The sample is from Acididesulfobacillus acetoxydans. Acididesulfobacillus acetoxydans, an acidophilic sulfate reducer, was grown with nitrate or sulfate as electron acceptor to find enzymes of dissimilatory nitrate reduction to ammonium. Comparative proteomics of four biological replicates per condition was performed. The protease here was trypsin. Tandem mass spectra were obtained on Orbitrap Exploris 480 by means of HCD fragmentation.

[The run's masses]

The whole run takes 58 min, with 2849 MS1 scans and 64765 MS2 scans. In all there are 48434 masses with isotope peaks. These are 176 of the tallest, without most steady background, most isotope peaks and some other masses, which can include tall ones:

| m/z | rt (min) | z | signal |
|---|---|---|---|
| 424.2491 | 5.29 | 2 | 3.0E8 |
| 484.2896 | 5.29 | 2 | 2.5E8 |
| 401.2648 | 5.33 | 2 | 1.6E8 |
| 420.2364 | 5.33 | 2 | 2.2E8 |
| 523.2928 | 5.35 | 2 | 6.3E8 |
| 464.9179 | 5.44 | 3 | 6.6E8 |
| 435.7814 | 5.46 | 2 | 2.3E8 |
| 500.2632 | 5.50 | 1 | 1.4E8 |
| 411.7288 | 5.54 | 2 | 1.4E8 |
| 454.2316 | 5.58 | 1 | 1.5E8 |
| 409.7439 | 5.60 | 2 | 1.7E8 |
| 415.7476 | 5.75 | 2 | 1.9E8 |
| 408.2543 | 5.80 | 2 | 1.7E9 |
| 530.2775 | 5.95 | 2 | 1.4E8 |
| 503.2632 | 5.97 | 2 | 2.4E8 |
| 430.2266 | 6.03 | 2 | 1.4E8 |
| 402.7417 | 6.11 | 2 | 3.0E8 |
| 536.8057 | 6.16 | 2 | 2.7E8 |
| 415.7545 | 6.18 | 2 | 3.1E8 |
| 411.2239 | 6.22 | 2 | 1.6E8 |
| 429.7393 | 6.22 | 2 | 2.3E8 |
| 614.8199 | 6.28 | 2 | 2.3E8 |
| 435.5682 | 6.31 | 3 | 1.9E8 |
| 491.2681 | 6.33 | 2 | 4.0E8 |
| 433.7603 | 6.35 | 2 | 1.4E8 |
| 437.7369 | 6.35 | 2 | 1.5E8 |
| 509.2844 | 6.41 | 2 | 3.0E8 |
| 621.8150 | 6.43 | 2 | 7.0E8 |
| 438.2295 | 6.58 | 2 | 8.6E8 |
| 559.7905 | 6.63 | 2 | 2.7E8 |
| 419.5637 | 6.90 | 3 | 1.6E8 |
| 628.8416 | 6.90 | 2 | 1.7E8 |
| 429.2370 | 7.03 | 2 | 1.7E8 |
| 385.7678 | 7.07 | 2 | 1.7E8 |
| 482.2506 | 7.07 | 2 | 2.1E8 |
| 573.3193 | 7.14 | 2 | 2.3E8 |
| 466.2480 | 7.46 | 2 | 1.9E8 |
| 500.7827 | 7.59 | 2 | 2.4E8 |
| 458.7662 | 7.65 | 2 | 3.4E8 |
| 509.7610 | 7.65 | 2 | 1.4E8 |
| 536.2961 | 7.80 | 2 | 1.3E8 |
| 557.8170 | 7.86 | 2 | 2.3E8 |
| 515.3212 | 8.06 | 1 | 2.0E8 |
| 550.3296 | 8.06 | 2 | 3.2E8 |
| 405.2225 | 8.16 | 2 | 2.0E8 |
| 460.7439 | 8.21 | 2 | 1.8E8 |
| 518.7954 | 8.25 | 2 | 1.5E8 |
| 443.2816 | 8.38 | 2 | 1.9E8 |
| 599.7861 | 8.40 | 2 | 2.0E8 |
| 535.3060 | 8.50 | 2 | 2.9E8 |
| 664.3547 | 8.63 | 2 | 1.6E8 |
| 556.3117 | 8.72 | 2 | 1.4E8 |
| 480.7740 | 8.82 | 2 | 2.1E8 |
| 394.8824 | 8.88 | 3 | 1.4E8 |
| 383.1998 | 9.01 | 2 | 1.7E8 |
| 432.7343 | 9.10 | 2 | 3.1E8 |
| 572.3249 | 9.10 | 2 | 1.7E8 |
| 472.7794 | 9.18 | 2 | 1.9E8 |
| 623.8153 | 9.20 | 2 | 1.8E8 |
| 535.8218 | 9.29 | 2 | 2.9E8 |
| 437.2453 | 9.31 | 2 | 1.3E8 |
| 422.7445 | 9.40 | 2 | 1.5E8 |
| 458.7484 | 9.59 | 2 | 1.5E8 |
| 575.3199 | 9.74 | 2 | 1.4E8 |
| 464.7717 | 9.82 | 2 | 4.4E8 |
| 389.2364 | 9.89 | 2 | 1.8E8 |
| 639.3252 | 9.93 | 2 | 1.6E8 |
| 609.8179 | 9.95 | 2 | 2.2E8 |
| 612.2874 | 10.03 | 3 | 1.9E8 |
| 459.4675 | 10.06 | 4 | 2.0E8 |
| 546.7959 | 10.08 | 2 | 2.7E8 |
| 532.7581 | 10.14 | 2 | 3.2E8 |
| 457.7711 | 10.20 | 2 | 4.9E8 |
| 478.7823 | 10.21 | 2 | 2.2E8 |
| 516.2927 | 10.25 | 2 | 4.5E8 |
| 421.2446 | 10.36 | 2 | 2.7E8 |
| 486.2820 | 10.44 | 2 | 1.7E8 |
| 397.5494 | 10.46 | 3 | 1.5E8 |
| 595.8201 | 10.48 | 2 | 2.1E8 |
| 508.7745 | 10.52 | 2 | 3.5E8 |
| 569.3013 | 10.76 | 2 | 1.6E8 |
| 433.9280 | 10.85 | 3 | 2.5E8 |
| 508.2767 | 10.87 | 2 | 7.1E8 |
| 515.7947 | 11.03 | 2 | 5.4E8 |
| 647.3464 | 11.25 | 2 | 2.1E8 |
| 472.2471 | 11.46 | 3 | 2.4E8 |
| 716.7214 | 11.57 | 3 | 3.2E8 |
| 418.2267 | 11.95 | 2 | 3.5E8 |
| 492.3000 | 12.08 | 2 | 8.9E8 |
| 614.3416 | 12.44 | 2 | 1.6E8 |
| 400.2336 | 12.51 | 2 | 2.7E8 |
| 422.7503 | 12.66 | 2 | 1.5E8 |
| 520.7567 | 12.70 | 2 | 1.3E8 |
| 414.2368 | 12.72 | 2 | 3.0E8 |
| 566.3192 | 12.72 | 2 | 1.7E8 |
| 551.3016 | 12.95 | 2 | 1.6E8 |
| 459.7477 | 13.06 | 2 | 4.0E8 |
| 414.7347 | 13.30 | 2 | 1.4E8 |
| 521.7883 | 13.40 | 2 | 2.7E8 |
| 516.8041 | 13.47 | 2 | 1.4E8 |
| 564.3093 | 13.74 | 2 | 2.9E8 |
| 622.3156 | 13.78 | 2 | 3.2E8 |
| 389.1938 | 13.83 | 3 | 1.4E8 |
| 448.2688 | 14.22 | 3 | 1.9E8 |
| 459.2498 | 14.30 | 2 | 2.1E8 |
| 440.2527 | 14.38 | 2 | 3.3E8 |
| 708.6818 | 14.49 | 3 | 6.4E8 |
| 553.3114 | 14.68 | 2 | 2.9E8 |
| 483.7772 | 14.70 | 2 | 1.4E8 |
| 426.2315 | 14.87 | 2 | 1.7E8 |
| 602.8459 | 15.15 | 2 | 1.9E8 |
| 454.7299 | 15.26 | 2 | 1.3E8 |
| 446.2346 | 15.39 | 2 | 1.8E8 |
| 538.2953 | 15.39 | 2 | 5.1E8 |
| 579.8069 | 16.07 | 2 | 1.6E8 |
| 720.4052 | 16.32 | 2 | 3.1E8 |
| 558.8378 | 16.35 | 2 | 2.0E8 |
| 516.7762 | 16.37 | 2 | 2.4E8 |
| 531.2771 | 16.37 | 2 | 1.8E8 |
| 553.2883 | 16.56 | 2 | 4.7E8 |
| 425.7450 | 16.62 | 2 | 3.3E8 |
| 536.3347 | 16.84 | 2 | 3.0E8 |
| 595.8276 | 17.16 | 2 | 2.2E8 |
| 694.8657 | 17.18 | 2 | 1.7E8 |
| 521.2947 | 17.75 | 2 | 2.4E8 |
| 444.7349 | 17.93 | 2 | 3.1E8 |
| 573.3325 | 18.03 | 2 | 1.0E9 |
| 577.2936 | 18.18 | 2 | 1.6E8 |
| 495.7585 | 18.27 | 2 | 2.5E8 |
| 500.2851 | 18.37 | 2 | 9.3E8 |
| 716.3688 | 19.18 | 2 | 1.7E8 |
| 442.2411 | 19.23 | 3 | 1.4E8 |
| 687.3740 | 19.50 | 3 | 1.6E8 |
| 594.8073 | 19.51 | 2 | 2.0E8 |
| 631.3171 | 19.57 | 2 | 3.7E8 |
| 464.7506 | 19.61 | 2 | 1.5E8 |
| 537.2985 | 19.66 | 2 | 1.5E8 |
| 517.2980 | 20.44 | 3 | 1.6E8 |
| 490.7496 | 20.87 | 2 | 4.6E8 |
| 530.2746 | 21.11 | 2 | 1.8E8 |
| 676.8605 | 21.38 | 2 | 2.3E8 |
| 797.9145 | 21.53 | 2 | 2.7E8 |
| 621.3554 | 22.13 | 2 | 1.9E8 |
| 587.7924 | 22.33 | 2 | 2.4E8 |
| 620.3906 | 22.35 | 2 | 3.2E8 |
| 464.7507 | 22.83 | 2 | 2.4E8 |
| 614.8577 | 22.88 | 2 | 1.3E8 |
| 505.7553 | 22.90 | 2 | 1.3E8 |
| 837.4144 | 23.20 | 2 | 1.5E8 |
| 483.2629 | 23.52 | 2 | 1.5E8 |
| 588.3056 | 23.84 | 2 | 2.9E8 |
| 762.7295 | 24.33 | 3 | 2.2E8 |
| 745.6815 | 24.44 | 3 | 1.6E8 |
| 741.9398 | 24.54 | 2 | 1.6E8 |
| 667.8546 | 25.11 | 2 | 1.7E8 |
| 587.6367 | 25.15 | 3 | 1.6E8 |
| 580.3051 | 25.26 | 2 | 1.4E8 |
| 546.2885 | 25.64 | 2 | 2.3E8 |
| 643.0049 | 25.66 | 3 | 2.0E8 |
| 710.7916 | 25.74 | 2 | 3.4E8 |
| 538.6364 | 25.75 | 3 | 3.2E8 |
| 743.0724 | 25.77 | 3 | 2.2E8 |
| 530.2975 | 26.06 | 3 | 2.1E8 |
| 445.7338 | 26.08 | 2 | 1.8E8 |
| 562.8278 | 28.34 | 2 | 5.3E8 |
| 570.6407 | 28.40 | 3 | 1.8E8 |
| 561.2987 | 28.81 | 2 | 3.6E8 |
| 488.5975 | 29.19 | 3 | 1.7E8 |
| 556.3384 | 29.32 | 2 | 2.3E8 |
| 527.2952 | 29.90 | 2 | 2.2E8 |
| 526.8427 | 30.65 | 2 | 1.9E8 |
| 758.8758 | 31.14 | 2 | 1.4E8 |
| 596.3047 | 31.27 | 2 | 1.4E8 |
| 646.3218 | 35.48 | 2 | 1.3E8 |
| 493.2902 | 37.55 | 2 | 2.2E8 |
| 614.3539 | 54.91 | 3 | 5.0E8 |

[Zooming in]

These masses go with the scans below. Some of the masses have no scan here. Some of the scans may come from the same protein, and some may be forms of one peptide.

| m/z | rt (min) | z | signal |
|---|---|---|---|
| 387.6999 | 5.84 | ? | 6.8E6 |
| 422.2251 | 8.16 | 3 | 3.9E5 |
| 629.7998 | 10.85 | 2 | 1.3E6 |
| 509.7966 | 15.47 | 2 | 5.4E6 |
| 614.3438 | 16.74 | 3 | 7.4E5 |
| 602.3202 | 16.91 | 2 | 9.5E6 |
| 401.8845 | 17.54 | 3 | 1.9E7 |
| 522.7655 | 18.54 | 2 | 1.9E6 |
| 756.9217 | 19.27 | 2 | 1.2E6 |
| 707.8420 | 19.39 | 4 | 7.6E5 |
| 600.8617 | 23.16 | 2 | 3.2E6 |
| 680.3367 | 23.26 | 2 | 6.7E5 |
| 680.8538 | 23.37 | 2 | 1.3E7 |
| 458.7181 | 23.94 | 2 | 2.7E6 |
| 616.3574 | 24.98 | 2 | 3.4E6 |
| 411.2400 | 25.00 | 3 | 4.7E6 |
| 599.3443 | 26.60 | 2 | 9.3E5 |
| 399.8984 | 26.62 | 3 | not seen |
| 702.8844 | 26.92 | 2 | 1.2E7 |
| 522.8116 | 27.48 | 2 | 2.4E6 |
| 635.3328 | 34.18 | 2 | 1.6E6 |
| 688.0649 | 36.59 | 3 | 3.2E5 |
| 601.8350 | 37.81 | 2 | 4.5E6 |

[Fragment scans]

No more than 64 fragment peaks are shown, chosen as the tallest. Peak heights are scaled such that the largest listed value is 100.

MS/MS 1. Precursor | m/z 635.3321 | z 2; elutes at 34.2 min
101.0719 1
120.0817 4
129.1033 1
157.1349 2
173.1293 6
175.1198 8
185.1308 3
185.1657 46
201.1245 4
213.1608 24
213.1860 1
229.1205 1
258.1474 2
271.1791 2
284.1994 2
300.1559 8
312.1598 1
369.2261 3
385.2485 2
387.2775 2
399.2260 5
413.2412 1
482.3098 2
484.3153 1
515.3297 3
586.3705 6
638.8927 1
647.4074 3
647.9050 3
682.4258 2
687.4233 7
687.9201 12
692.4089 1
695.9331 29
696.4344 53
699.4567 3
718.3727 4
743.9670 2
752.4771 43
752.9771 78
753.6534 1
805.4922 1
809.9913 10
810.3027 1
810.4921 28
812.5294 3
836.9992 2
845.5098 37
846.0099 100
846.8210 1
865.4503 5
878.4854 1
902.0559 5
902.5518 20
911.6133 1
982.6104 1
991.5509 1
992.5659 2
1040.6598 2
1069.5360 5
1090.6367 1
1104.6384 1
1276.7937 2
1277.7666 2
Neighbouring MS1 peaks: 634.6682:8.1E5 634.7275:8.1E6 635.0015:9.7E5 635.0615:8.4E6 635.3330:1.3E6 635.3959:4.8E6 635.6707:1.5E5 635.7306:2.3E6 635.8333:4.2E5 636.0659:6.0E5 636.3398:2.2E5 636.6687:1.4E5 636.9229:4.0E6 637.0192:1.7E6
Proposed peptides:
- SLGFFTLEEAR, 90%
Peak annotations: 175.12 (y1) | 173.13 (a2) | 1069.54 (y9) | 865.45 (y7) | 120.08 (immonium F) | 201.12 (b2) | 718.37 (y6) | 258.15 (b3)
Probably mixed in: VLADLPPREVLLAQVLR [z=3] - 213.16 (b2) | 284.20 (b3) | 399.23 (b4) | 515.33 (y4) | 586.37 (y5) | 699.46 (y6) | 911.61 (y8) | 1090.64 (b10)

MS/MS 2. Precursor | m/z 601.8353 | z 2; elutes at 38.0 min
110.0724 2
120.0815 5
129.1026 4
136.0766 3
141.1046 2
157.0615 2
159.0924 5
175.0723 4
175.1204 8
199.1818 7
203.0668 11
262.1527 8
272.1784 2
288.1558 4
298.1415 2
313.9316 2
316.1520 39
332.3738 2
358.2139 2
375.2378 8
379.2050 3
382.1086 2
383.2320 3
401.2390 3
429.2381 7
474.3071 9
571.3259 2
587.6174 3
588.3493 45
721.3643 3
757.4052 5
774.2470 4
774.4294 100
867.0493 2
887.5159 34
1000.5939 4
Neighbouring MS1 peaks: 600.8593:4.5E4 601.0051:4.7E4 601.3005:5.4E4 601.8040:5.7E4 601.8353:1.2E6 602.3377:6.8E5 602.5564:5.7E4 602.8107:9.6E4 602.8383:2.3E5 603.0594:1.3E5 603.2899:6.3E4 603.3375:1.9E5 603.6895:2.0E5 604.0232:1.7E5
Proposed peptides:
- SDLLWNVLSR, 99%
Peak annotations: 774.43 (y6) | 588.35 (y5) | 316.15 (b3) | 887.52 (y7) | 203.07 (b2) | 474.31 (y4) | 262.15 (y2) | 375.24 (y3) | 175.12 (y1) | 429.24 (b4) | 159.09 (immonium W) | 757.41 (y6-NH3) | 1000.59 (y8) | 288.16 (a3) | 175.07 (a2) | 379.21 (y6-NH3^2+) | 401.24 (a4) | 358.21 (y3-NH3) | 298.14 (b3-H2O) | 571.33 (y5-NH3)

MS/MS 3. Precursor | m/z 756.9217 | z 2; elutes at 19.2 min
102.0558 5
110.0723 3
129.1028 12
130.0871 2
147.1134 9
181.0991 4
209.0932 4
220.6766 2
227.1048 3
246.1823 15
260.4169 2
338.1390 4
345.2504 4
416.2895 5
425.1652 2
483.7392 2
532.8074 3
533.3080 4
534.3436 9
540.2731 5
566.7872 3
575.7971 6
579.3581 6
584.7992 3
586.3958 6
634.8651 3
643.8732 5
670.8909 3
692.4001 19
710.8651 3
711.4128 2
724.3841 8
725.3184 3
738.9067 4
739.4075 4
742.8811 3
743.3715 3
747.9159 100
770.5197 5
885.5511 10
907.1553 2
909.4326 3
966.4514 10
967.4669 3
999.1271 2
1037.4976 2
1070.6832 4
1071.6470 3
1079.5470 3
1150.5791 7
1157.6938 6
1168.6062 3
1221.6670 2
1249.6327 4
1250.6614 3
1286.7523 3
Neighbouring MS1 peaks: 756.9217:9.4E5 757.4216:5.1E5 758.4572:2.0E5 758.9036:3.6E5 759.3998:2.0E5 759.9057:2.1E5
Proposed peptides:
- EPESGKDALGLAVVK, 99%
Peak annotations: 747.92 (prec-H2O^2+) | 692.40 (y14^2+) | 246.18 (y2) | 129.10 (y1-H2O) | 885.55 (y9) | 966.45 (b10-H2O) | 147.11 (y1) | 1150.58 (b12-H2O) | 579.36 (y12^2+) | 1157.69 (y12) | 575.80 (b12-H2O^2+) | 586.40 (y6) | 102.06 (a1) | 416.29 (y4) | 643.87 (y13^2+) | 540.27 (b11-H2O^2+) | 770.52 (y8) | 338.14 (b3-H2O) | 345.25 (y3) | 209.09 (b2-H2O) | 909.43 (b9-H2O) | 1286.75 (y13) | 584.80 (b12^2+) | 1079.55 (b11-H2O) | 1168.61 (b12) | 634.87 (y13-H2O^2+) | 725.32 (b7-H2O) | 227.10 (b2) | 130.09 (y1-NH3) | 425.17 (b4-H2O) | 483.74 (b10-H2O^2+)

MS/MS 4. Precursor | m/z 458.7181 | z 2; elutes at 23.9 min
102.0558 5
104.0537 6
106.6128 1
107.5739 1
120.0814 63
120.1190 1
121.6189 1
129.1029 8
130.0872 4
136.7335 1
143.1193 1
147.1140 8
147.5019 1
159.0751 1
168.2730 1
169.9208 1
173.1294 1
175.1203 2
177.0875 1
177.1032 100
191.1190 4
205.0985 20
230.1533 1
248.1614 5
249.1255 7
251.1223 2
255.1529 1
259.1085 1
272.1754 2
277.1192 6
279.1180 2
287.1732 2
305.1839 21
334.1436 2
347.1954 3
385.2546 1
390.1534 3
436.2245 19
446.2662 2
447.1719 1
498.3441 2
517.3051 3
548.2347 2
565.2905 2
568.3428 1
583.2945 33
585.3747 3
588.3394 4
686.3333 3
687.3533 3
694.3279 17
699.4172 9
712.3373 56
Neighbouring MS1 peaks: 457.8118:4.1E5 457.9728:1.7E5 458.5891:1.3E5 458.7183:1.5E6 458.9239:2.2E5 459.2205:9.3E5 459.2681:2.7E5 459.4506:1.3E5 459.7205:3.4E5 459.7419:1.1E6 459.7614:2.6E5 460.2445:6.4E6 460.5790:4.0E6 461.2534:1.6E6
Proposed peptides:
- GFEFMGTK, 99%
Peak annotations: 177.10 (a2) | 120.08 (immonium F) | 712.34 (y6) | 583.29 (y5) | 305.18 (y3) | 205.10 (b2) | 436.22 (y4) | 694.33 (y6-H2O) | 129.10 (y1-H2O) | 147.11 (y1) | 249.13 (int(FE-CO)) | 104.05 (immonium M) | 277.12 (int(FE)) | 248.16 (y2) | 102.06 (immonium E) | 130.09 (y1-NH3) | 334.14 (b3) | 287.17 (y3-H2O) | 279.12 (int(FM)) | 251.12 (int(FM-CO)) | 230.15 (y2-H2O) | 259.11 (int(FE-H2O))

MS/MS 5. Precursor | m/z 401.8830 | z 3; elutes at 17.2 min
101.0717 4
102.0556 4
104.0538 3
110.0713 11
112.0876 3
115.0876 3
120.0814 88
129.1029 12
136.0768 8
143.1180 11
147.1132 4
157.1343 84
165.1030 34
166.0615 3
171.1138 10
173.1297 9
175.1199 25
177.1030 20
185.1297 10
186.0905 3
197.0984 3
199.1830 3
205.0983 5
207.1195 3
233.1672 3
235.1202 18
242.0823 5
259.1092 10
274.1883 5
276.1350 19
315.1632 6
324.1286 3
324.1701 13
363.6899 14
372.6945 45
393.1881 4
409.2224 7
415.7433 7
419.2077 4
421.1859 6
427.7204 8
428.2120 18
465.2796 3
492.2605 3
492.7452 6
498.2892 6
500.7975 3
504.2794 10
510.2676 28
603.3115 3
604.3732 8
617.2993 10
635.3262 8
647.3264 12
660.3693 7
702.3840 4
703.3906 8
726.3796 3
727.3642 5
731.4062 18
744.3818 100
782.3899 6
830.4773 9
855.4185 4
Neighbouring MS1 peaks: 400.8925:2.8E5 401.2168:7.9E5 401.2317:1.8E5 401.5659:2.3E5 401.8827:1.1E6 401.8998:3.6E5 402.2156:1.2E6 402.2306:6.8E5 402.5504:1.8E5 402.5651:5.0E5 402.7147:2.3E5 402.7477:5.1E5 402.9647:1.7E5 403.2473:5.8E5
Proposed peptides:
- AIFQPHTFSR, 99%
Peak annotations: 744.38 (y6) | 120.08 (immonium F) | 157.13 (a2) | 372.69 (y6^2+) | 510.27 (y4) | 175.12 (y1) | 276.14 (int(FQ)) | 235.12 (int(PH)) | 428.21 (y7-NH3^2+) | 363.69 (y6-H2O^2+) | 324.17 (y5^2+) | 647.33 (y5) | 110.07 (immonium H) | 185.13 (b2) | 427.72 (y7-H2O^2+) | 409.22 (y3) | 315.16 (y5-H2O^2+) | 727.36 (y6-NH3) | 101.07 (immonium Q) | 855.42 (y7-NH3) | 726.38 (y6-H2O) | 492.26 (y4-H2O) | 112.09 (immonium R-NH3)

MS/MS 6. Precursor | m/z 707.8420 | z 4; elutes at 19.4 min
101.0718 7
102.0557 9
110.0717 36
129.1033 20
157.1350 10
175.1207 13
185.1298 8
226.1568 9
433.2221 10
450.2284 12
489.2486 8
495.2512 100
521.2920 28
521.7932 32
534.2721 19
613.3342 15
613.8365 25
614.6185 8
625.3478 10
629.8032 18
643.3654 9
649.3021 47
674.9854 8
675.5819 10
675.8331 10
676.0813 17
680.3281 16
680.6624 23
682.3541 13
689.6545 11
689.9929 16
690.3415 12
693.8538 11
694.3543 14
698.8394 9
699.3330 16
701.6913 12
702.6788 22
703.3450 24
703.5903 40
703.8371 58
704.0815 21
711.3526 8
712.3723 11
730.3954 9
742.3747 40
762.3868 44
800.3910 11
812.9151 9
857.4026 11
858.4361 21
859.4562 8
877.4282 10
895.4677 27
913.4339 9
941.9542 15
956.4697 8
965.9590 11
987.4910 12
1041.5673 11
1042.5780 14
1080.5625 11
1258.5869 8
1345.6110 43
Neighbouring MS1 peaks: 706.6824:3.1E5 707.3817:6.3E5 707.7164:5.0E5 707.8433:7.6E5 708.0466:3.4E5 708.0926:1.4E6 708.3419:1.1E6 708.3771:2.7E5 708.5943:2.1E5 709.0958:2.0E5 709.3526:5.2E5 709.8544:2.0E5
Proposed peptides:
- EFRPLSQEQDDPKNTSGHLDEMVR, 99%
Peak annotations: 495.25 (y13^3+) | 703.84 (prec-NH3^4+ 13C) | 649.30 (y5) | 762.39 (y6) | 1345.61 (b11) | 742.37 (y13^2+) | 703.59 (prec-NH3^4+) | 110.07 (immonium H) | 703.35 (prec-H2O^4+) | 858.44 (b7) | 704.08 (prec-NH3^4+ 13C2) | 534.27 (y4) | 629.80 (y11^2+) | 676.08 (y23^4+ 13C2) | 689.99 (b18^3+ 13C) | 694.35 (y12^2+ 13C) | 175.12 (y1) | 987.49 (b8) | 450.23 (y7^2+) | 693.85 (y12^2+) | 712.37 (b6-H2O) | 857.40 (y15^2+) | 689.65 (b18^3+) | 675.83 (y23^4+ 13C) | 625.35 (b5-H2O) | 675.58 (y23^4+) | 433.22 (b3) | 730.40 (b6) | 226.16 (int(PK)) | 102.06 (a1) | 643.37 (b5) | 614.62 (y16^3+) | 956.47 (y8) | 1258.59 (y11) | 101.07 (immonium Q)

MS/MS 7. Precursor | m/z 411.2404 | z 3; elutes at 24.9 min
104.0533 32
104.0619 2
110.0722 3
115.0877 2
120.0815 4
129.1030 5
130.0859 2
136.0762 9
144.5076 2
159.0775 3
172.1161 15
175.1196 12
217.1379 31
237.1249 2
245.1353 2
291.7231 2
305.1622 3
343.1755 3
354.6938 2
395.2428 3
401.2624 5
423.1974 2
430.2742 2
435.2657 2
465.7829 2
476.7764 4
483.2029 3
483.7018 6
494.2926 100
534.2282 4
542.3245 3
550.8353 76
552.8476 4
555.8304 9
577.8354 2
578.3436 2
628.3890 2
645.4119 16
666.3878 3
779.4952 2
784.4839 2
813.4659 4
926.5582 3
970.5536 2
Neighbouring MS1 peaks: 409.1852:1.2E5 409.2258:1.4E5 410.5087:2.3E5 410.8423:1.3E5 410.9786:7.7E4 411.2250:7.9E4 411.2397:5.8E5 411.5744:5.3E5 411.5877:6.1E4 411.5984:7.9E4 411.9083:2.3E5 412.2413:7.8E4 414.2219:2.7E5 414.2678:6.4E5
Proposed peptides:
- MLGERPLLFR, 99%
Peak annotations: 494.29 (y8^2+) | 550.84 (y9^2+) | 104.05 (immonium M) | 217.14 (a2) | 645.41 (y5) | 175.12 (y1) | 401.26 (y6^2+) | 120.08 (immonium F) | 542.32 (y9-NH3^2+) | 343.18 (int(GER)) | 305.16 (y2-NH3) | 245.14 (b2) | 970.55 (y8-NH3) | 784.48 (y6-NH3) | 465.78 (y7^2+) | 628.39 (y5-NH3)

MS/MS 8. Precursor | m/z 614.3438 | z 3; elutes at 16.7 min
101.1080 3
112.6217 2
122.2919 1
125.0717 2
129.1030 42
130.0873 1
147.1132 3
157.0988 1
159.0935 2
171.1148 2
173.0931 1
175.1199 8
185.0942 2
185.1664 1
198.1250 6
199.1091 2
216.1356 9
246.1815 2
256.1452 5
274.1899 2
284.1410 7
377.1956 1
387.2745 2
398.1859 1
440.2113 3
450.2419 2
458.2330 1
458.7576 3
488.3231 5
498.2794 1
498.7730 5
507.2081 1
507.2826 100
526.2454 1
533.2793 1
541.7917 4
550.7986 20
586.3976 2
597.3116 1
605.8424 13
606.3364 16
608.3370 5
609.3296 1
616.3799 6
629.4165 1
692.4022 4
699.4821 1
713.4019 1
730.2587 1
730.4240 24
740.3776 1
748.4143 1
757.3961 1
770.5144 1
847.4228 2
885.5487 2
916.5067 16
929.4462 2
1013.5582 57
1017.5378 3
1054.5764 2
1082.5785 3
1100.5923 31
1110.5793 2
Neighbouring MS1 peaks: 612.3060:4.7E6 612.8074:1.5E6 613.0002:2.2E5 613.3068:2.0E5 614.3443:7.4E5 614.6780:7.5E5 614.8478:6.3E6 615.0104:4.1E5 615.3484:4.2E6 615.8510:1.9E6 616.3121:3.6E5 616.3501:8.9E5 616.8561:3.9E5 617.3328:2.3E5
Compared with scan 3, the neutral mass is about 328.18 Da heavier. Shared peaks include scan 3's y1, y2, y6, y8, y9 and y14^2+.
Proposed peptides:
- EAKEPESGKDALGLAVVK, 90%
Peak annotations: 129.10 (y1-H2O) | 608.34 (prec-H2O^3+) | 692.40 (y14^2+) | 101.11 (immonium K) | 147.11 (y1) | 440.21 (b4-H2O) | 246.18 (y2) | 885.55 (y9) | 586.40 (y6) | 130.09 (y1-NH3) | 748.41 (y15-NH3^2+) | 770.51 (y8) | 699.48 (y7) | 458.23 (b4) | 740.38 (b15-NH3^2+) | 173.09 (a2)
Probably mixed in: KSPWNQTLVR [z=2] - 175.12 (y1) | 216.14 (b2) | 274.19 (y2) | 387.27 (y3) | 488.32 (y4) | 616.38 (y5) | 730.42 (y6) | 916.51 (y7) | 1013.56 (y8) | 1054.58 (b9) | 1100.59 (y9)

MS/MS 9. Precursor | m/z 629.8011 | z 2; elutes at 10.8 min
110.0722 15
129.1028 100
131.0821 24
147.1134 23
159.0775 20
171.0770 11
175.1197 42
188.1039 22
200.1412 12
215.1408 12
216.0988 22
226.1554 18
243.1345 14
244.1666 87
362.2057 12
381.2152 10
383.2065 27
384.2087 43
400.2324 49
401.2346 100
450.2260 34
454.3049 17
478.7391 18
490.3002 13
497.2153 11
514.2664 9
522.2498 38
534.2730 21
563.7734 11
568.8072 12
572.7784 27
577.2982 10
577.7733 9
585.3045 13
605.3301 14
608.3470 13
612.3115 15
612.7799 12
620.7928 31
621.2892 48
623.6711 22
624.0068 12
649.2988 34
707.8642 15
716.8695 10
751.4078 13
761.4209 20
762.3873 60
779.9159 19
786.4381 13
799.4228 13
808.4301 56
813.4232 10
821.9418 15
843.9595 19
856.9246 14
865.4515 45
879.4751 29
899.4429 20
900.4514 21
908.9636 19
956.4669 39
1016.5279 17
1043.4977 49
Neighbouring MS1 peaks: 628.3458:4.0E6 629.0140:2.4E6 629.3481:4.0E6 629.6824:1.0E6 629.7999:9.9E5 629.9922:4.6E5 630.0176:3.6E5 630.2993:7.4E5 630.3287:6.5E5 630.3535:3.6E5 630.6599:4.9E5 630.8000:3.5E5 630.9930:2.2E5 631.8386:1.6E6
Compared with scan 6, the neutral mass is about 1569.75 Da lighter. Shared peaks include scan 6's y1, y4, y5, y6, y7^2+ and y8.
Proposed peptides:
- NTSGHLDEMVR, 99%
Peak annotations: 762.39 (y6) | 1043.50 (y9) | 621.29 (prec-NH3^2+) | 175.12 (y1) | 956.47 (y8) | 522.25 (y9^2+) | 649.30 (y5) | 450.23 (y7^2+) | 620.79 (prec-H2O^2+) | 572.78 (y10^2+) | 188.10 (a2) | 216.10 (b2) | 534.27 (y4) | 900.45 (y7 13C) | 899.44 (y7) | 478.74 (y8^2+) | 110.07 (immonium H) | 563.77 (y10-H2O^2+) | 497.22 (b5)

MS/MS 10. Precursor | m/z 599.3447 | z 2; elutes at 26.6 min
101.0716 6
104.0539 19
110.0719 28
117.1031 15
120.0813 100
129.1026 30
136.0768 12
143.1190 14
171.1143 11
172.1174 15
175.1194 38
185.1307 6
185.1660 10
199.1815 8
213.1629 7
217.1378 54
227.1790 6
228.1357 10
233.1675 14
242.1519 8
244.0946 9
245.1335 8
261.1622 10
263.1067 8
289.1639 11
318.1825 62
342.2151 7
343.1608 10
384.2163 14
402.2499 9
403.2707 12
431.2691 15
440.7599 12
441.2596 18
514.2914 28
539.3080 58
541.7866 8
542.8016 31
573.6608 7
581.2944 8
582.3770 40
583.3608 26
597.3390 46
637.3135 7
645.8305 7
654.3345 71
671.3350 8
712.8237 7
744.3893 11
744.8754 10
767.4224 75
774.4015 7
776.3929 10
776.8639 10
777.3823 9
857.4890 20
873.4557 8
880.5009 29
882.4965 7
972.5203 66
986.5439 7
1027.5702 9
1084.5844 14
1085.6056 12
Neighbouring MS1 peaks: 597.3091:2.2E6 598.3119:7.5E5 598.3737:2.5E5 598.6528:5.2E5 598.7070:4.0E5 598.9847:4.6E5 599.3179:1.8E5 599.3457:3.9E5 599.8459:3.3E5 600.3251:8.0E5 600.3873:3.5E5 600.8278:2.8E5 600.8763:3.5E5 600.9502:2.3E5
Proposed peptides:
- LGFLIDHLNR, 99%
Peak annotations: 120.08 (immonium F) | 767.42 (y6) | 654.33 (y5) | 318.18 (b3) | 539.31 (y4) | 175.12 (y1) | 542.80 (y9^2+) | 880.50 (y7) | 514.29 (y8^2+) | 110.07 (immonium H) | 431.27 (b4) | 143.12 (a2) | 233.17 (int(FL-CO)) | 1084.58 (y9) | 384.22 (y6^2+) | 440.76 (y7^2+) | 403.27 (a4) | 171.11 (b2) | 289.16 (y2) | 228.14 (int(LN)) | 261.16 (int(FL)) | 1027.57 (y8) | 402.25 (y3) | 199.18 (int(LI-CO)) | 637.31 (y5-NH3) | 227.18 (int(LI))

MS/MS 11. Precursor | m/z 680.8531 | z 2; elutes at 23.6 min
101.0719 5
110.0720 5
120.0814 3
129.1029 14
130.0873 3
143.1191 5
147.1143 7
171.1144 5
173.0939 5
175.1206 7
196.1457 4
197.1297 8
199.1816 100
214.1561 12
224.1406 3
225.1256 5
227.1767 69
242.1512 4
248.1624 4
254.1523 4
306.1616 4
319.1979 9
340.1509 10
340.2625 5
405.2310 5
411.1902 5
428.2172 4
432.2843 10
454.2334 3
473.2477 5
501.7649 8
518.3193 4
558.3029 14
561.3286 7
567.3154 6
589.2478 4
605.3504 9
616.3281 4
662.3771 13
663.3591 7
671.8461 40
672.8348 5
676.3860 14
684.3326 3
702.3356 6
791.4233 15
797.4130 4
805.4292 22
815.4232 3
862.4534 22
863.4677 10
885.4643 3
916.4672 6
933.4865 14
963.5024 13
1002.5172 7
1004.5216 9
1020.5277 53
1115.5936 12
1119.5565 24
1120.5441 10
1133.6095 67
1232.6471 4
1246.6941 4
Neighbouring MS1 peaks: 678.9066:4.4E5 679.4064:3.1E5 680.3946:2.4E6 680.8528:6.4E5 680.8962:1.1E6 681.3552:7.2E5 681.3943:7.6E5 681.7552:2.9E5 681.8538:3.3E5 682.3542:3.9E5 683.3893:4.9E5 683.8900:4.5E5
Proposed peptides:
- QLDAQEASLVMR, 99%
Peak annotations: 671.85 (prec-H2O^2+) | 1119.56 (y10) | 805.43 (y7) | 933.49 (y8) | 676.39 (y6) | 214.16 (a2) | 340.15 (b3-NH3) | 1004.52 (y9) | 605.35 (y5) | 175.12 (y1) | 916.47 (y8-NH3) | 225.13 (b2-NH3) | 411.19 (b4-NH3) | 101.07 (a1) | 405.23 (y3) | 518.32 (y4) | 242.15 (b2) | 306.16 (y2) | 1232.65 (y11) | 428.22 (b4) | 224.14 (b2-H2O)
Probably mixed in: IILGTAETEIATK [z=2] - 147.11 (y1) | 227.18 (b2) | 248.16 (y2) | 319.20 (y3) | 340.26 (b3) | 432.28 (y4) | 561.33 (y5) | 662.38 (y6) | 791.42 (y7) | 862.45 (y8) | 963.50 (y9) | 1020.53 (y10) | 1133.61 (y11) | 1246.69 (y12)

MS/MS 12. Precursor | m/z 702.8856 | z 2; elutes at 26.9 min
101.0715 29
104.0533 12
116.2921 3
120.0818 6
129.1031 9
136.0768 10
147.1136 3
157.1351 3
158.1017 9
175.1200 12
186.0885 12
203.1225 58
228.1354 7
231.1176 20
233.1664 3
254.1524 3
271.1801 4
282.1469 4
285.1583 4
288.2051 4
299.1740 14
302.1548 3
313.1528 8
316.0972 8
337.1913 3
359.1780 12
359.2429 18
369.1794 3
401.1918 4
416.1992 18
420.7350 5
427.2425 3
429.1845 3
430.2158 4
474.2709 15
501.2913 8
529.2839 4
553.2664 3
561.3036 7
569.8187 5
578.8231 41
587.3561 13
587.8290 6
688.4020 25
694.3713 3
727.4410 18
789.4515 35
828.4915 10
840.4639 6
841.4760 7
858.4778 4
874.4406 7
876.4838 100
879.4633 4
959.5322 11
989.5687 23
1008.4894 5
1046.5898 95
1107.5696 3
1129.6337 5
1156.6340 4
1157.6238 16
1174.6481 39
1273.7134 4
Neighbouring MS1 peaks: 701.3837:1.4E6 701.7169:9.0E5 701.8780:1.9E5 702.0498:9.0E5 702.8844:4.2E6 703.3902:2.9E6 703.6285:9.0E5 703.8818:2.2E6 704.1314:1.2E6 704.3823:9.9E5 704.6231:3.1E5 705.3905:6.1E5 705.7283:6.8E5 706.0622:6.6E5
Proposed peptides:
- MVQGLSTTIDAIR, 99%
Peak annotations: 876.48 (y8) | 1046.59 (y10) | 203.12 (a2) | 578.82 (y11-H2O^2+) | 1174.65 (y11) | 789.45 (y7) | 101.07 (immonium Q) | 688.40 (y6) | 989.57 (y9) | 231.12 (b2) | 416.20 (b4) | 359.24 (y3) | 1157.62 (y11-NH3) | 474.27 (y4) | 299.17 (int(QGL)) | 587.36 (y5) | 104.05 (immonium M) | 359.18 (b3) | 186.09 (int(QG)) | 175.12 (y1) | 501.29 (a5) | 228.14 (int(VQ)) | 587.83 (y11^2+) | 529.28 (b5) | 285.16 (int(VQG)) | 858.48 (y8-H2O) | 1156.63 (y11-H2O) | 271.18 (y2-NH3) | 1273.71 (y12) | 288.21 (y2) | 694.37 (prec-NH3^2+)

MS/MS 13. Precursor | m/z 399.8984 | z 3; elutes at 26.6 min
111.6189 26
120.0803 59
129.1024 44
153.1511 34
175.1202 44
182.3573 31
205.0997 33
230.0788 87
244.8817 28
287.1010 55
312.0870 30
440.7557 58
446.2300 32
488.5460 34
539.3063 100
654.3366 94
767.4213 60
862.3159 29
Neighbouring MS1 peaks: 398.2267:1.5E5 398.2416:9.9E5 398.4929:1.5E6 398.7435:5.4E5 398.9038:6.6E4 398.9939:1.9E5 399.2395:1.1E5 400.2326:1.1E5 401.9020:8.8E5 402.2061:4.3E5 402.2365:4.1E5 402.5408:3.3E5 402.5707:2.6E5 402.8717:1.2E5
The same neutral mass as scan 10, at another charge and at about the same time. Recurring here: scan 10's y1, y4, y5, y6 and y7^2+.
Proposed peptides:
- LGFLIDHLNR, 99%
Peak annotations: 539.31 (y4) | 654.34 (y5) | 767.42 (y6) | 120.08 (immonium F) | 440.76 (y7^2+) | 175.12 (y1) | 205.10 (int(GF))

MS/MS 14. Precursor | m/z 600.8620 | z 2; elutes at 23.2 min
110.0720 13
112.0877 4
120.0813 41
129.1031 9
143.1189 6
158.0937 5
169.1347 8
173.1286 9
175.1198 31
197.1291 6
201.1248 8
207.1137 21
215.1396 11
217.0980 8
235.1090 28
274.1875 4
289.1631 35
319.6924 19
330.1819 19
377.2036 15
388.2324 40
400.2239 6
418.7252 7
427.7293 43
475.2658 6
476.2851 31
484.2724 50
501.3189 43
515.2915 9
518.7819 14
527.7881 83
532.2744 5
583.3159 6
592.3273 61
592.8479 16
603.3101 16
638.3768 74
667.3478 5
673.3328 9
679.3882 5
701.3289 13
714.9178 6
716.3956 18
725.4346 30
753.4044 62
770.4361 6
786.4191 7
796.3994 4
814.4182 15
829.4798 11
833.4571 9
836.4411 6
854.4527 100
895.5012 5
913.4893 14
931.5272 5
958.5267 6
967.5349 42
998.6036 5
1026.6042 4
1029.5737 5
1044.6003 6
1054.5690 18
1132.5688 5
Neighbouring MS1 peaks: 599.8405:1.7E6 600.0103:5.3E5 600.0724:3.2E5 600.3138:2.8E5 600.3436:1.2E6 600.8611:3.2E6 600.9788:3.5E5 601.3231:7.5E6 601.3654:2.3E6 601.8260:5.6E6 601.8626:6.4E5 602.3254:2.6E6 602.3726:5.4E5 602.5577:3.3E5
Proposed peptides:
- RLNILDTSLR, 90%
Peak annotations: 476.29 (y4) | 175.12 (y1) | 725.43 (b6) | 895.50 (b8-H2O) | 931.53 (y8) | 998.60 (a9) | 158.09 (y1-NH3) | 1026.60 (b9) | 112.09 (immonium R-NH3)
Probably mixed in: FSLTDHLVGGR [z=2] - 235.11 (b2) | 289.16 (y3) | 388.23 (y4) | 501.32 (y5) | 638.38 (y6) | 701.33 (b6) | 753.40 (y7) | 814.42 (b7) | 854.45 (y8) | 967.53 (y9) | 1054.57 (y10)

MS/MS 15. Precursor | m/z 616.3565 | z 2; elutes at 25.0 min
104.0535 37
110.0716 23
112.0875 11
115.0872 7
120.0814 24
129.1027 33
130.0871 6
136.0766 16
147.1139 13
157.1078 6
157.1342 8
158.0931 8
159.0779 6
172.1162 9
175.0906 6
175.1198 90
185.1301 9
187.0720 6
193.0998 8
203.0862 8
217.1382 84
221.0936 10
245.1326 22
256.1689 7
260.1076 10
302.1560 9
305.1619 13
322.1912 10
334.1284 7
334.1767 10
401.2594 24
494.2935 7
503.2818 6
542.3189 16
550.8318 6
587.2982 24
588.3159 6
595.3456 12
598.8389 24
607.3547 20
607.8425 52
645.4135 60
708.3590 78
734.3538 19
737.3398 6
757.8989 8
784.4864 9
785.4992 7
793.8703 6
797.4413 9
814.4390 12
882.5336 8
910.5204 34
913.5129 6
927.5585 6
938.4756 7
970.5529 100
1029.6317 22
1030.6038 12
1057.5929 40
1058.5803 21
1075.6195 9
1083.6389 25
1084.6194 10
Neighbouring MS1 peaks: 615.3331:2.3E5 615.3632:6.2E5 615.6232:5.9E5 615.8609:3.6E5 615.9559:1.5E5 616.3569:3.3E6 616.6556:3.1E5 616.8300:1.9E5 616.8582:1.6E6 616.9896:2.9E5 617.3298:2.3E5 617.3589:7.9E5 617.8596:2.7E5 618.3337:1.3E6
The same neutral mass as scan 7, in a different charge state and at about the same time. Shared peaks include that scan's b2, y1, y5, y6^2+, y8^2+ and y9^2+.
Proposed peptides:
- MLGERPLLFR, 99%
Peak annotations: 970.55 (y8-NH3) | 175.12 (y1) | 217.14 (a2) | 645.41 (y5) | 607.84 (prec-NH3^2+) | 1057.59 (b9) | 104.05 (immonium M) | 910.52 (b8) | 1083.64 (y9-NH3) | 401.26 (y6^2+) | 120.08 (immonium F) | 587.30 (b5) | 245.13 (b2) | 607.35 (prec-H2O^2+) | 542.32 (y9-NH3^2+) | 305.16 (y2-NH3) | 112.09 (immonium R-NH3) | 322.19 (y2) | 784.49 (y6-NH3) | 302.16 (b3) | 797.44 (b7) | 158.09 (y1-NH3) | 882.53 (a8) | 494.29 (y8^2+) | 550.83 (y9^2+) | 159.08 (int(GE-CO)) | 187.07 (int(GE)) | 157.11 (y1-H2O)

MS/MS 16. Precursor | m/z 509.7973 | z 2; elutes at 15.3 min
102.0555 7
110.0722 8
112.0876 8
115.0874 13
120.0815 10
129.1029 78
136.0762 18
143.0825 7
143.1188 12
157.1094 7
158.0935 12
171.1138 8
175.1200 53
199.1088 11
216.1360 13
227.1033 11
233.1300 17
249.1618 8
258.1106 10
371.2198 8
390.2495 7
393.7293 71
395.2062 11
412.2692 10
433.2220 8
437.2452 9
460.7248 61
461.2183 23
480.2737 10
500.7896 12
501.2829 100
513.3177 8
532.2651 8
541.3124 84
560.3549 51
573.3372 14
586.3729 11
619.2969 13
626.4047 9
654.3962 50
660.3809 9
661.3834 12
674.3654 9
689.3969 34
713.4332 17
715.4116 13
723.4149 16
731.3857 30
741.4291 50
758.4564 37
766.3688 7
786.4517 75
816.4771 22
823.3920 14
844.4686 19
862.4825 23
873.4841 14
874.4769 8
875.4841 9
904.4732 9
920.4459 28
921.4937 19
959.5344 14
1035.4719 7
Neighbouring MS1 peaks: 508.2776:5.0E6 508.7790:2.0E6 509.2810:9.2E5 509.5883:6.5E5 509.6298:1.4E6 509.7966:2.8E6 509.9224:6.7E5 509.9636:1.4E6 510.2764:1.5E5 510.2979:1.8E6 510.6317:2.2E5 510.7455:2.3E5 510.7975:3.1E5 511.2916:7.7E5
Proposed peptides:
- RFEQLGIR, 99%
Peak annotations: 501.28 (prec-NH3^2+) | 175.12 (y1) | 731.39 (b6) | 862.48 (y7) | 816.48 (a7) | 844.47 (b7) | 715.41 (y6) | 500.79 (prec-H2O^2+) | 158.09 (y1-NH3) | 586.37 (y5) | 120.08 (immonium F) | 674.37 (b5) | 433.22 (b3) | 112.09 (immonium R-NH3) | 157.11 (y1-H2O) | 102.06 (immonium E)
Probably mixed in: RLAAELSPEGLSKR [z=3] - 390.25 (y3) | 412.27 (b4) | 541.31 (b5) | 560.35 (y5) | 654.40 (b6) | 689.40 (y6) | 741.43 (b7) | 786.45 (y7) | 873.48 (y8)

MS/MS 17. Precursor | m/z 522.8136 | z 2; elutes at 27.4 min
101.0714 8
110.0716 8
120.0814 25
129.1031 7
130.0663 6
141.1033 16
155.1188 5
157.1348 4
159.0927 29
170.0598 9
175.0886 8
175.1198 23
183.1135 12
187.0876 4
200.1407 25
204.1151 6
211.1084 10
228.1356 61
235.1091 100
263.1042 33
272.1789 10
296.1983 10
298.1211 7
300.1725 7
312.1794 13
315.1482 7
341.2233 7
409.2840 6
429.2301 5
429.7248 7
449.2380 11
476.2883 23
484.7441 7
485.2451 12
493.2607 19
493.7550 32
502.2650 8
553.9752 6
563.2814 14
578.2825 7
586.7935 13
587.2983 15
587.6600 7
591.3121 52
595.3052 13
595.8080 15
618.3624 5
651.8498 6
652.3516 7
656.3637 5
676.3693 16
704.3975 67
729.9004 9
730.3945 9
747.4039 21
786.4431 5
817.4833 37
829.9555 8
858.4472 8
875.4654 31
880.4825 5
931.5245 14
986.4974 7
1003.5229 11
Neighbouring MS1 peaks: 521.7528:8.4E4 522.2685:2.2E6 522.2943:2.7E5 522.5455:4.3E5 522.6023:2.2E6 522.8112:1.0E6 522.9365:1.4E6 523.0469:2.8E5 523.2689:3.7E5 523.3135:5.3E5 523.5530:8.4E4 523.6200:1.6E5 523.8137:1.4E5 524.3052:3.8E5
Against scan 14, this peptide measures about 156.10 Da lighter. Shared peaks include scan 14's y1, y4 and y8.
Proposed peptides:
- LNILDTSLR, 90%
Peak annotations: 704.40 (y6) | 228.14 (b2) | 591.31 (y5) | 817.48 (y7) | 200.14 (a2) | 476.29 (y4) | 175.12 (y1) | 931.52 (y8) | 211.11 (b2-NH3) | 341.22 (b3)
Probably mixed in: DFLWQQALNHHR [z=3] - 263.10 (b2) | 312.18 (y2) | 449.24 (y3) | 563.28 (y4) | 676.37 (y5) | 747.40 (y6) | 875.47 (y7) | 1003.52 (y8)

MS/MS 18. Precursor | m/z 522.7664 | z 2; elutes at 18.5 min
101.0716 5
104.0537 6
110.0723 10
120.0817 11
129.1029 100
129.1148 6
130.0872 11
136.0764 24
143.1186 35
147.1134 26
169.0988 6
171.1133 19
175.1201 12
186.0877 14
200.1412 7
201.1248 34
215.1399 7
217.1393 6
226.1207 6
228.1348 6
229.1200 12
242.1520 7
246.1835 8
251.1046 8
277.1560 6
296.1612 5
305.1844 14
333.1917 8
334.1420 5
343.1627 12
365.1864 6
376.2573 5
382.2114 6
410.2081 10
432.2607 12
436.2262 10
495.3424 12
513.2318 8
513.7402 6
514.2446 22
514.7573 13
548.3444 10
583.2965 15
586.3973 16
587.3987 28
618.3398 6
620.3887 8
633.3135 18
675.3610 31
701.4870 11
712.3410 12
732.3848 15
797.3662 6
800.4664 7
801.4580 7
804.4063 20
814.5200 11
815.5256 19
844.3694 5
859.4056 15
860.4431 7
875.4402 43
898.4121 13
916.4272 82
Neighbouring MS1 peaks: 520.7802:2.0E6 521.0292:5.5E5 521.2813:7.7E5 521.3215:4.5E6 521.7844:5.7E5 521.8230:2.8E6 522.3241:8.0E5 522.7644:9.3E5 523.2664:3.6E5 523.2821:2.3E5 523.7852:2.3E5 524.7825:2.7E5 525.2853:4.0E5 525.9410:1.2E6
Relative to scan 4, the neutral mass is about 128.10 Da heavier. Shared peaks include scan 4's y1, y3, y4, y5 and y6. Shifted by that mass: that scan's b2 to 333.19 (b3 here).
Proposed peptides:
- KGFEFMGTK, 99%
Peak annotations: 129.10 (y1-H2O) | 916.43 (y8) | 147.11 (y1) | 514.24 (prec-NH3^2+) | 859.41 (y7) | 583.30 (y5) | 305.18 (y3) | 898.41 (b8) | 712.34 (y6) | 120.08 (immonium F) | 130.09 (y1-NH3) | 436.23 (y4) | 333.19 (b3) | 104.05 (immonium M) | 797.37 (b7) | 169.10 (b2-NH3) | 334.14 (int(GFE))
Probably mixed in: AVAEGWVSAR [z=2] - 171.11 (b2) | 175.12 (y1) | 242.15 (b3) | 432.26 (y4) | 618.34 (y5) | 675.36 (y6) | 804.41 (y7) | 875.44 (y8)

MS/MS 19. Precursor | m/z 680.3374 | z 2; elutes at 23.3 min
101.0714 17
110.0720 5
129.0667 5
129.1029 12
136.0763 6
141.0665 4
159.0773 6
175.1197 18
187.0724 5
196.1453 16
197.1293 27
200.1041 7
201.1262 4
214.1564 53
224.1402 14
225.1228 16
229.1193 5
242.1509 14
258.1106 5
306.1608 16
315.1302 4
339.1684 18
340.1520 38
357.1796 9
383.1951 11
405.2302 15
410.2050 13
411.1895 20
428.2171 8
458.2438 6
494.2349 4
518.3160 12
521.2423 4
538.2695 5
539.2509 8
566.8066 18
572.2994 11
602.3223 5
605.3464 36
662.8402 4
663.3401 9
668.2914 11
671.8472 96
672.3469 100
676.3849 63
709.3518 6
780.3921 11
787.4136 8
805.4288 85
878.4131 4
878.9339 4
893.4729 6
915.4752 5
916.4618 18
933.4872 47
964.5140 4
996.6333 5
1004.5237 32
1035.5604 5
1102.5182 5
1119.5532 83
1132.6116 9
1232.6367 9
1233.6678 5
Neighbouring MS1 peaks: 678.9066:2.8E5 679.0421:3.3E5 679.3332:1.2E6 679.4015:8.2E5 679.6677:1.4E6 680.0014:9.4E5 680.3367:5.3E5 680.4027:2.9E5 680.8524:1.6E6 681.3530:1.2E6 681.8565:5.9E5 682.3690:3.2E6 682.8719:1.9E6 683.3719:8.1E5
Proposed peptides:
- (-17.03)-QLDAQEASLVM(+15.99)R, 90%
Peak annotations: 340.15 (b3) | 197.13 (a2) | 411.19 (b4) | 175.12 (y1) | 101.07 (immonium Q) | 225.12 (b2) | 383.20 (a4) | 668.29 (b6) | 539.25 (b5) | 521.24 (b5-H2O)

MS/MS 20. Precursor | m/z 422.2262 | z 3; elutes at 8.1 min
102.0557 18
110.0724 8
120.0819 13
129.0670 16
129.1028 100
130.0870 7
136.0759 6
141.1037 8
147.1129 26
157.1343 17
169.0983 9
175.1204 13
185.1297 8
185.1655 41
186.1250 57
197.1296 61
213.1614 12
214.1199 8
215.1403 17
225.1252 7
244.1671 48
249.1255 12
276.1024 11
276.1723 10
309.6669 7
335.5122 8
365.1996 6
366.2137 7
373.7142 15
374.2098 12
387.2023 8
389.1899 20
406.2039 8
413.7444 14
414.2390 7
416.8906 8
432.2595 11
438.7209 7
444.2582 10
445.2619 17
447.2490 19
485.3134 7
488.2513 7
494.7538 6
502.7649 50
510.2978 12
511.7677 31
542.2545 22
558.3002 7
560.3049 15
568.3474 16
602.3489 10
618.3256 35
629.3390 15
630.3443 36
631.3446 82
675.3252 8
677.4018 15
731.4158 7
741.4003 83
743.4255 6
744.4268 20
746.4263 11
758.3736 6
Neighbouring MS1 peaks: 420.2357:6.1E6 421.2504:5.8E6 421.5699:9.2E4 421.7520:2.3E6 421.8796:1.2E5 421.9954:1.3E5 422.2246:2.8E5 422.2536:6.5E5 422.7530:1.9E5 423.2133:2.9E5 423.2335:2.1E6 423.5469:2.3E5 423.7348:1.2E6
Proposed peptides:
- EIEFKGEERK, 99%
Peak annotations: 129.10 (y1-H2O) | 502.76 (y8-H2O^2+) | 618.33 (y5) | 511.77 (y8^2+) | 147.11 (y1) | 447.25 (y7^2+) | 102.06 (a1) | 215.14 (a2) | 373.71 (y6^2+) | 629.34 (b5-H2O) | 120.08 (immonium F) | 432.26 (y3) | 746.43 (y6) | 225.13 (b2-H2O) | 130.09 (y1-NH3) | 309.67 (y5^2+) | 365.20 (y6-NH3^2+)

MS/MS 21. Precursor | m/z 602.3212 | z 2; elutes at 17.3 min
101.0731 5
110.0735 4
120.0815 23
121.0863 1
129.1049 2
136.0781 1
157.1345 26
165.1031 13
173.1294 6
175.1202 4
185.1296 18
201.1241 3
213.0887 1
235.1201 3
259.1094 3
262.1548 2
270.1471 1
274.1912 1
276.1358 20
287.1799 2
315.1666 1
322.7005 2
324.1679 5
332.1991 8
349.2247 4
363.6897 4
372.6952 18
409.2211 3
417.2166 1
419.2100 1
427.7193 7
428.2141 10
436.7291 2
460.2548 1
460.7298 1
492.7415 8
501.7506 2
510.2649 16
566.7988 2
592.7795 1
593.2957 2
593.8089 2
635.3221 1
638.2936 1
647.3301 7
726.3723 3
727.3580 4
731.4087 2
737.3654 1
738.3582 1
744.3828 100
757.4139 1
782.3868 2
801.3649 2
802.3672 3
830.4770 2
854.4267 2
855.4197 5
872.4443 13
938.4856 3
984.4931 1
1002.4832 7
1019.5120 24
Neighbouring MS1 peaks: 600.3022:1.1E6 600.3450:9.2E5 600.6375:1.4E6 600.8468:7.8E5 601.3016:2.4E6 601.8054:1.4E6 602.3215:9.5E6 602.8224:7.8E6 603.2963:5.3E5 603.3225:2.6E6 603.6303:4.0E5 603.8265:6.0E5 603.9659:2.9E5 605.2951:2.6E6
The same neutral mass as scan 5, in a different charge state and at about the same time. Recurring here: scan 5's b2, y1, y3, y4, y5, y5^2+, y6 and y6^2+.
Proposed peptides:
- AIFQPHTFSR, 99%
Peak annotations: 744.38 (y6) | 157.13 (a2) | 1019.51 (y8) | 120.08 (immonium F) | 276.14 (int(FQ)) | 372.70 (y6^2+) | 185.13 (b2) | 510.26 (y4) | 872.44 (y7) | 428.21 (y7-NH3^2+) | 332.20 (b3) | 647.33 (y5) | 427.72 (y7-H2O^2+) | 1002.48 (y8-NH3) | 855.42 (y7-NH3) | 324.17 (y5^2+) | 101.07 (immonium Q) | 110.07 (immonium H) | 363.69 (y6-H2O^2+) | 727.36 (y6-NH3) | 175.12 (y1) | 235.12 (int(PH)) | 409.22 (y3) | 726.37 (y6-H2O) | 566.80 (y9^2+) | 262.15 (y2) | 593.81 (prec-NH3^2+) | 501.75 (y8-NH3^2+) | 854.43 (y7-H2O) | 436.73 (y7^2+) | 315.17 (y5-H2O^2+) | 460.25 (b4) | 121.09 (immonium F 13C)

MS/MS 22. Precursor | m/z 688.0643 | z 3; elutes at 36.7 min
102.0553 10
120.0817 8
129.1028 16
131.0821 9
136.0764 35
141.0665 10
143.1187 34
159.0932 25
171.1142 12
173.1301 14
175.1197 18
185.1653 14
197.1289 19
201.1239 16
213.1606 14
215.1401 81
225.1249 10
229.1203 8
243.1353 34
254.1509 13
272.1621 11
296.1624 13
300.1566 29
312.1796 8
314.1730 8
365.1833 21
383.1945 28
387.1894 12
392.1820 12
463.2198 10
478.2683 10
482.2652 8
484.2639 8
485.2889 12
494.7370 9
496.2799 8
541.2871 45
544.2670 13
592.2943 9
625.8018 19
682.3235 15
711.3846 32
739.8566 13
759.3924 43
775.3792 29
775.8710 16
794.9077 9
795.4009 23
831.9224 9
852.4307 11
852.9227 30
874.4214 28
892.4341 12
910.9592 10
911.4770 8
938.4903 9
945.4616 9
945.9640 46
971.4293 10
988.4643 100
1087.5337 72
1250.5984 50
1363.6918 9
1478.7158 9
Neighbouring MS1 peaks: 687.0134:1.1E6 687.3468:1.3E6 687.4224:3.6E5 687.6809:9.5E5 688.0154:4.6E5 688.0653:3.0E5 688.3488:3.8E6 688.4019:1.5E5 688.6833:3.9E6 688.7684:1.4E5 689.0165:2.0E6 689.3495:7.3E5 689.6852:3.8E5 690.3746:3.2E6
Proposed peptides:
- RIAEVILDTLNLPEPGGVR, 35%
Peak annotations: 711.38 (y7) | 175.12 (y1) | 485.29 (y5) | 102.06 (immonium E) | 938.49 (y9)
Probably mixed in: ELASLADLYVNDAFGTAHR [z=3] - 243.14 (b2) | 312.18 (y2) | 314.17 (b3) | 484.26 (y4) | 541.29 (y5) | 759.39 (y7) | 874.42 (y8) | 988.46 (y9) | 1087.53 (y10) | 1250.60 (y11)

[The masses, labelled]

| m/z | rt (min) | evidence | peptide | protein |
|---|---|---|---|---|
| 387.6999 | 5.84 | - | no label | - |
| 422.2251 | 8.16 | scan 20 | EIEFKGEERK | Winged helix-turn-helix DNA-binding domain protein (A0A8S0X1L1) |
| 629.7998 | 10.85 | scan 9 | NTSGHLDEMVR | CRISPR-associated protein Cas10/Cmr2, subtype III-B (A0A8S0XCT3) |
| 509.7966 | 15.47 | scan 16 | RFEQLGIR | murC |
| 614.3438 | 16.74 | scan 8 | EAKEPESGKDALGLAVVK | CRISPR-associated protein Cas10/Cmr2, subtype III-B (A0A8S0XCT3) |
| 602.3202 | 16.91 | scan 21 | AIFQPHTFSR | murC |
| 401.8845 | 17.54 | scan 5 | AIFQPHTFSR | murC |
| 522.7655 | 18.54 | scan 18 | KGFEFMGTK | Winged helix-turn-helix DNA-binding domain protein (A0A8S0X1L1) |
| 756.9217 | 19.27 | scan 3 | EPESGKDALGLAVVK | CRISPR-associated protein Cas10/Cmr2, subtype III-B (A0A8S0XCT3) |
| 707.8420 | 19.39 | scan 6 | EFRPLSQEQDDPKNTSGHLDEMVR | CRISPR-associated protein Cas10/Cmr2, subtype III-B (A0A8S0XCT3) |
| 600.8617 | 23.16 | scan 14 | RLNILDTSLR | Winged helix-turn-helix DNA-binding domain protein (A0A8S0X1L1) |
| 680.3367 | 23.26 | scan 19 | (-17.03)-QLDAQEASLVM(+15.99)R | Recombinase (A0A8S0X4Y4) |
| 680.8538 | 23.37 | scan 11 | QLDAQEASLVMR | Recombinase (A0A8S0X4Y4) |
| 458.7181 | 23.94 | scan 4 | GFEFMGTK | Winged helix-turn-helix DNA-binding domain protein (A0A8S0X1L1) |
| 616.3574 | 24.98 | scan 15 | MLGERPLLFR | Hydrolase, NUDIX (A0A8S0Y1W9) |
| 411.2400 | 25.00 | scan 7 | MLGERPLLFR | Hydrolase, NUDIX (A0A8S0Y1W9) |
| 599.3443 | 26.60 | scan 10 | LGFLIDHLNR | Winged helix-turn-helix DNA-binding domain protein (A0A8S0X1L1) |
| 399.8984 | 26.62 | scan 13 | LGFLIDHLNR | Winged helix-turn-helix DNA-binding domain protein (A0A8S0X1L1) |
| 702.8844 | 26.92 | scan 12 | MVQGLSTTIDAIR | Recombinase (A0A8S0X4Y4) |
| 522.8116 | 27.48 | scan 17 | LNILDTSLR | Winged helix-turn-helix DNA-binding domain protein (A0A8S0X1L1) |
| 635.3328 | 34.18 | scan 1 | SLGFFTLEEAR | Hydrolase, NUDIX (A0A8S0Y1W9) |
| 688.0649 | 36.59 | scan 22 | RIAEVILDTLNLPEPGGVR (only a guess) | CRISPR-associated protein Cas10/Cmr2, subtype III-B (A0A8S0XCT3), if the peptide is right |
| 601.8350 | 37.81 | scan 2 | SDLLWNVLSR | CRISPR-associated protein Cas10/Cmr2, subtype III-B (A0A8S0XCT3) |

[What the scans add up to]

- Scans 1, 7 and 15: 2 peptides of Hydrolase, NUDIX (DEACI_0684, A0A8S0Y1W9). These scans cover residues 142-152 and 182-191 of its 198 residues.
- Scans 2, 3, 6, 8 and 9: 5 peptides of CRISPR-associated protein Cas10/Cmr2, subtype III-B (DEACI_0433, A0A8S0XCT3). These scans cover residues 440-457, 503-526 and 548-557 of its 592 residues. Scan 22 may belong here too.
- Scans 4, 10, 13, 14, 17, 18 and 20: 6 peptides of Winged helix-turn-helix DNA-binding domain protein (DEACI_4034, A0A8S0X1L1). These scans cover residues 60-69, 100-109, 169-177 and 254-263 of its 338 residues.
- Scans 5, 16 and 21: 2 peptides of UDP-N-acetylmuramate--L-alanine ligase (murC, A0A8S0W226). These scans cover residues 320-327 and 361-370 of its 461 residues.
- Scans 11, 12 and 19: 2 peptides of Recombinase (DEACI_1833, A0A8S0X4Y4). These scans cover residues 15-39 of its 116 residues.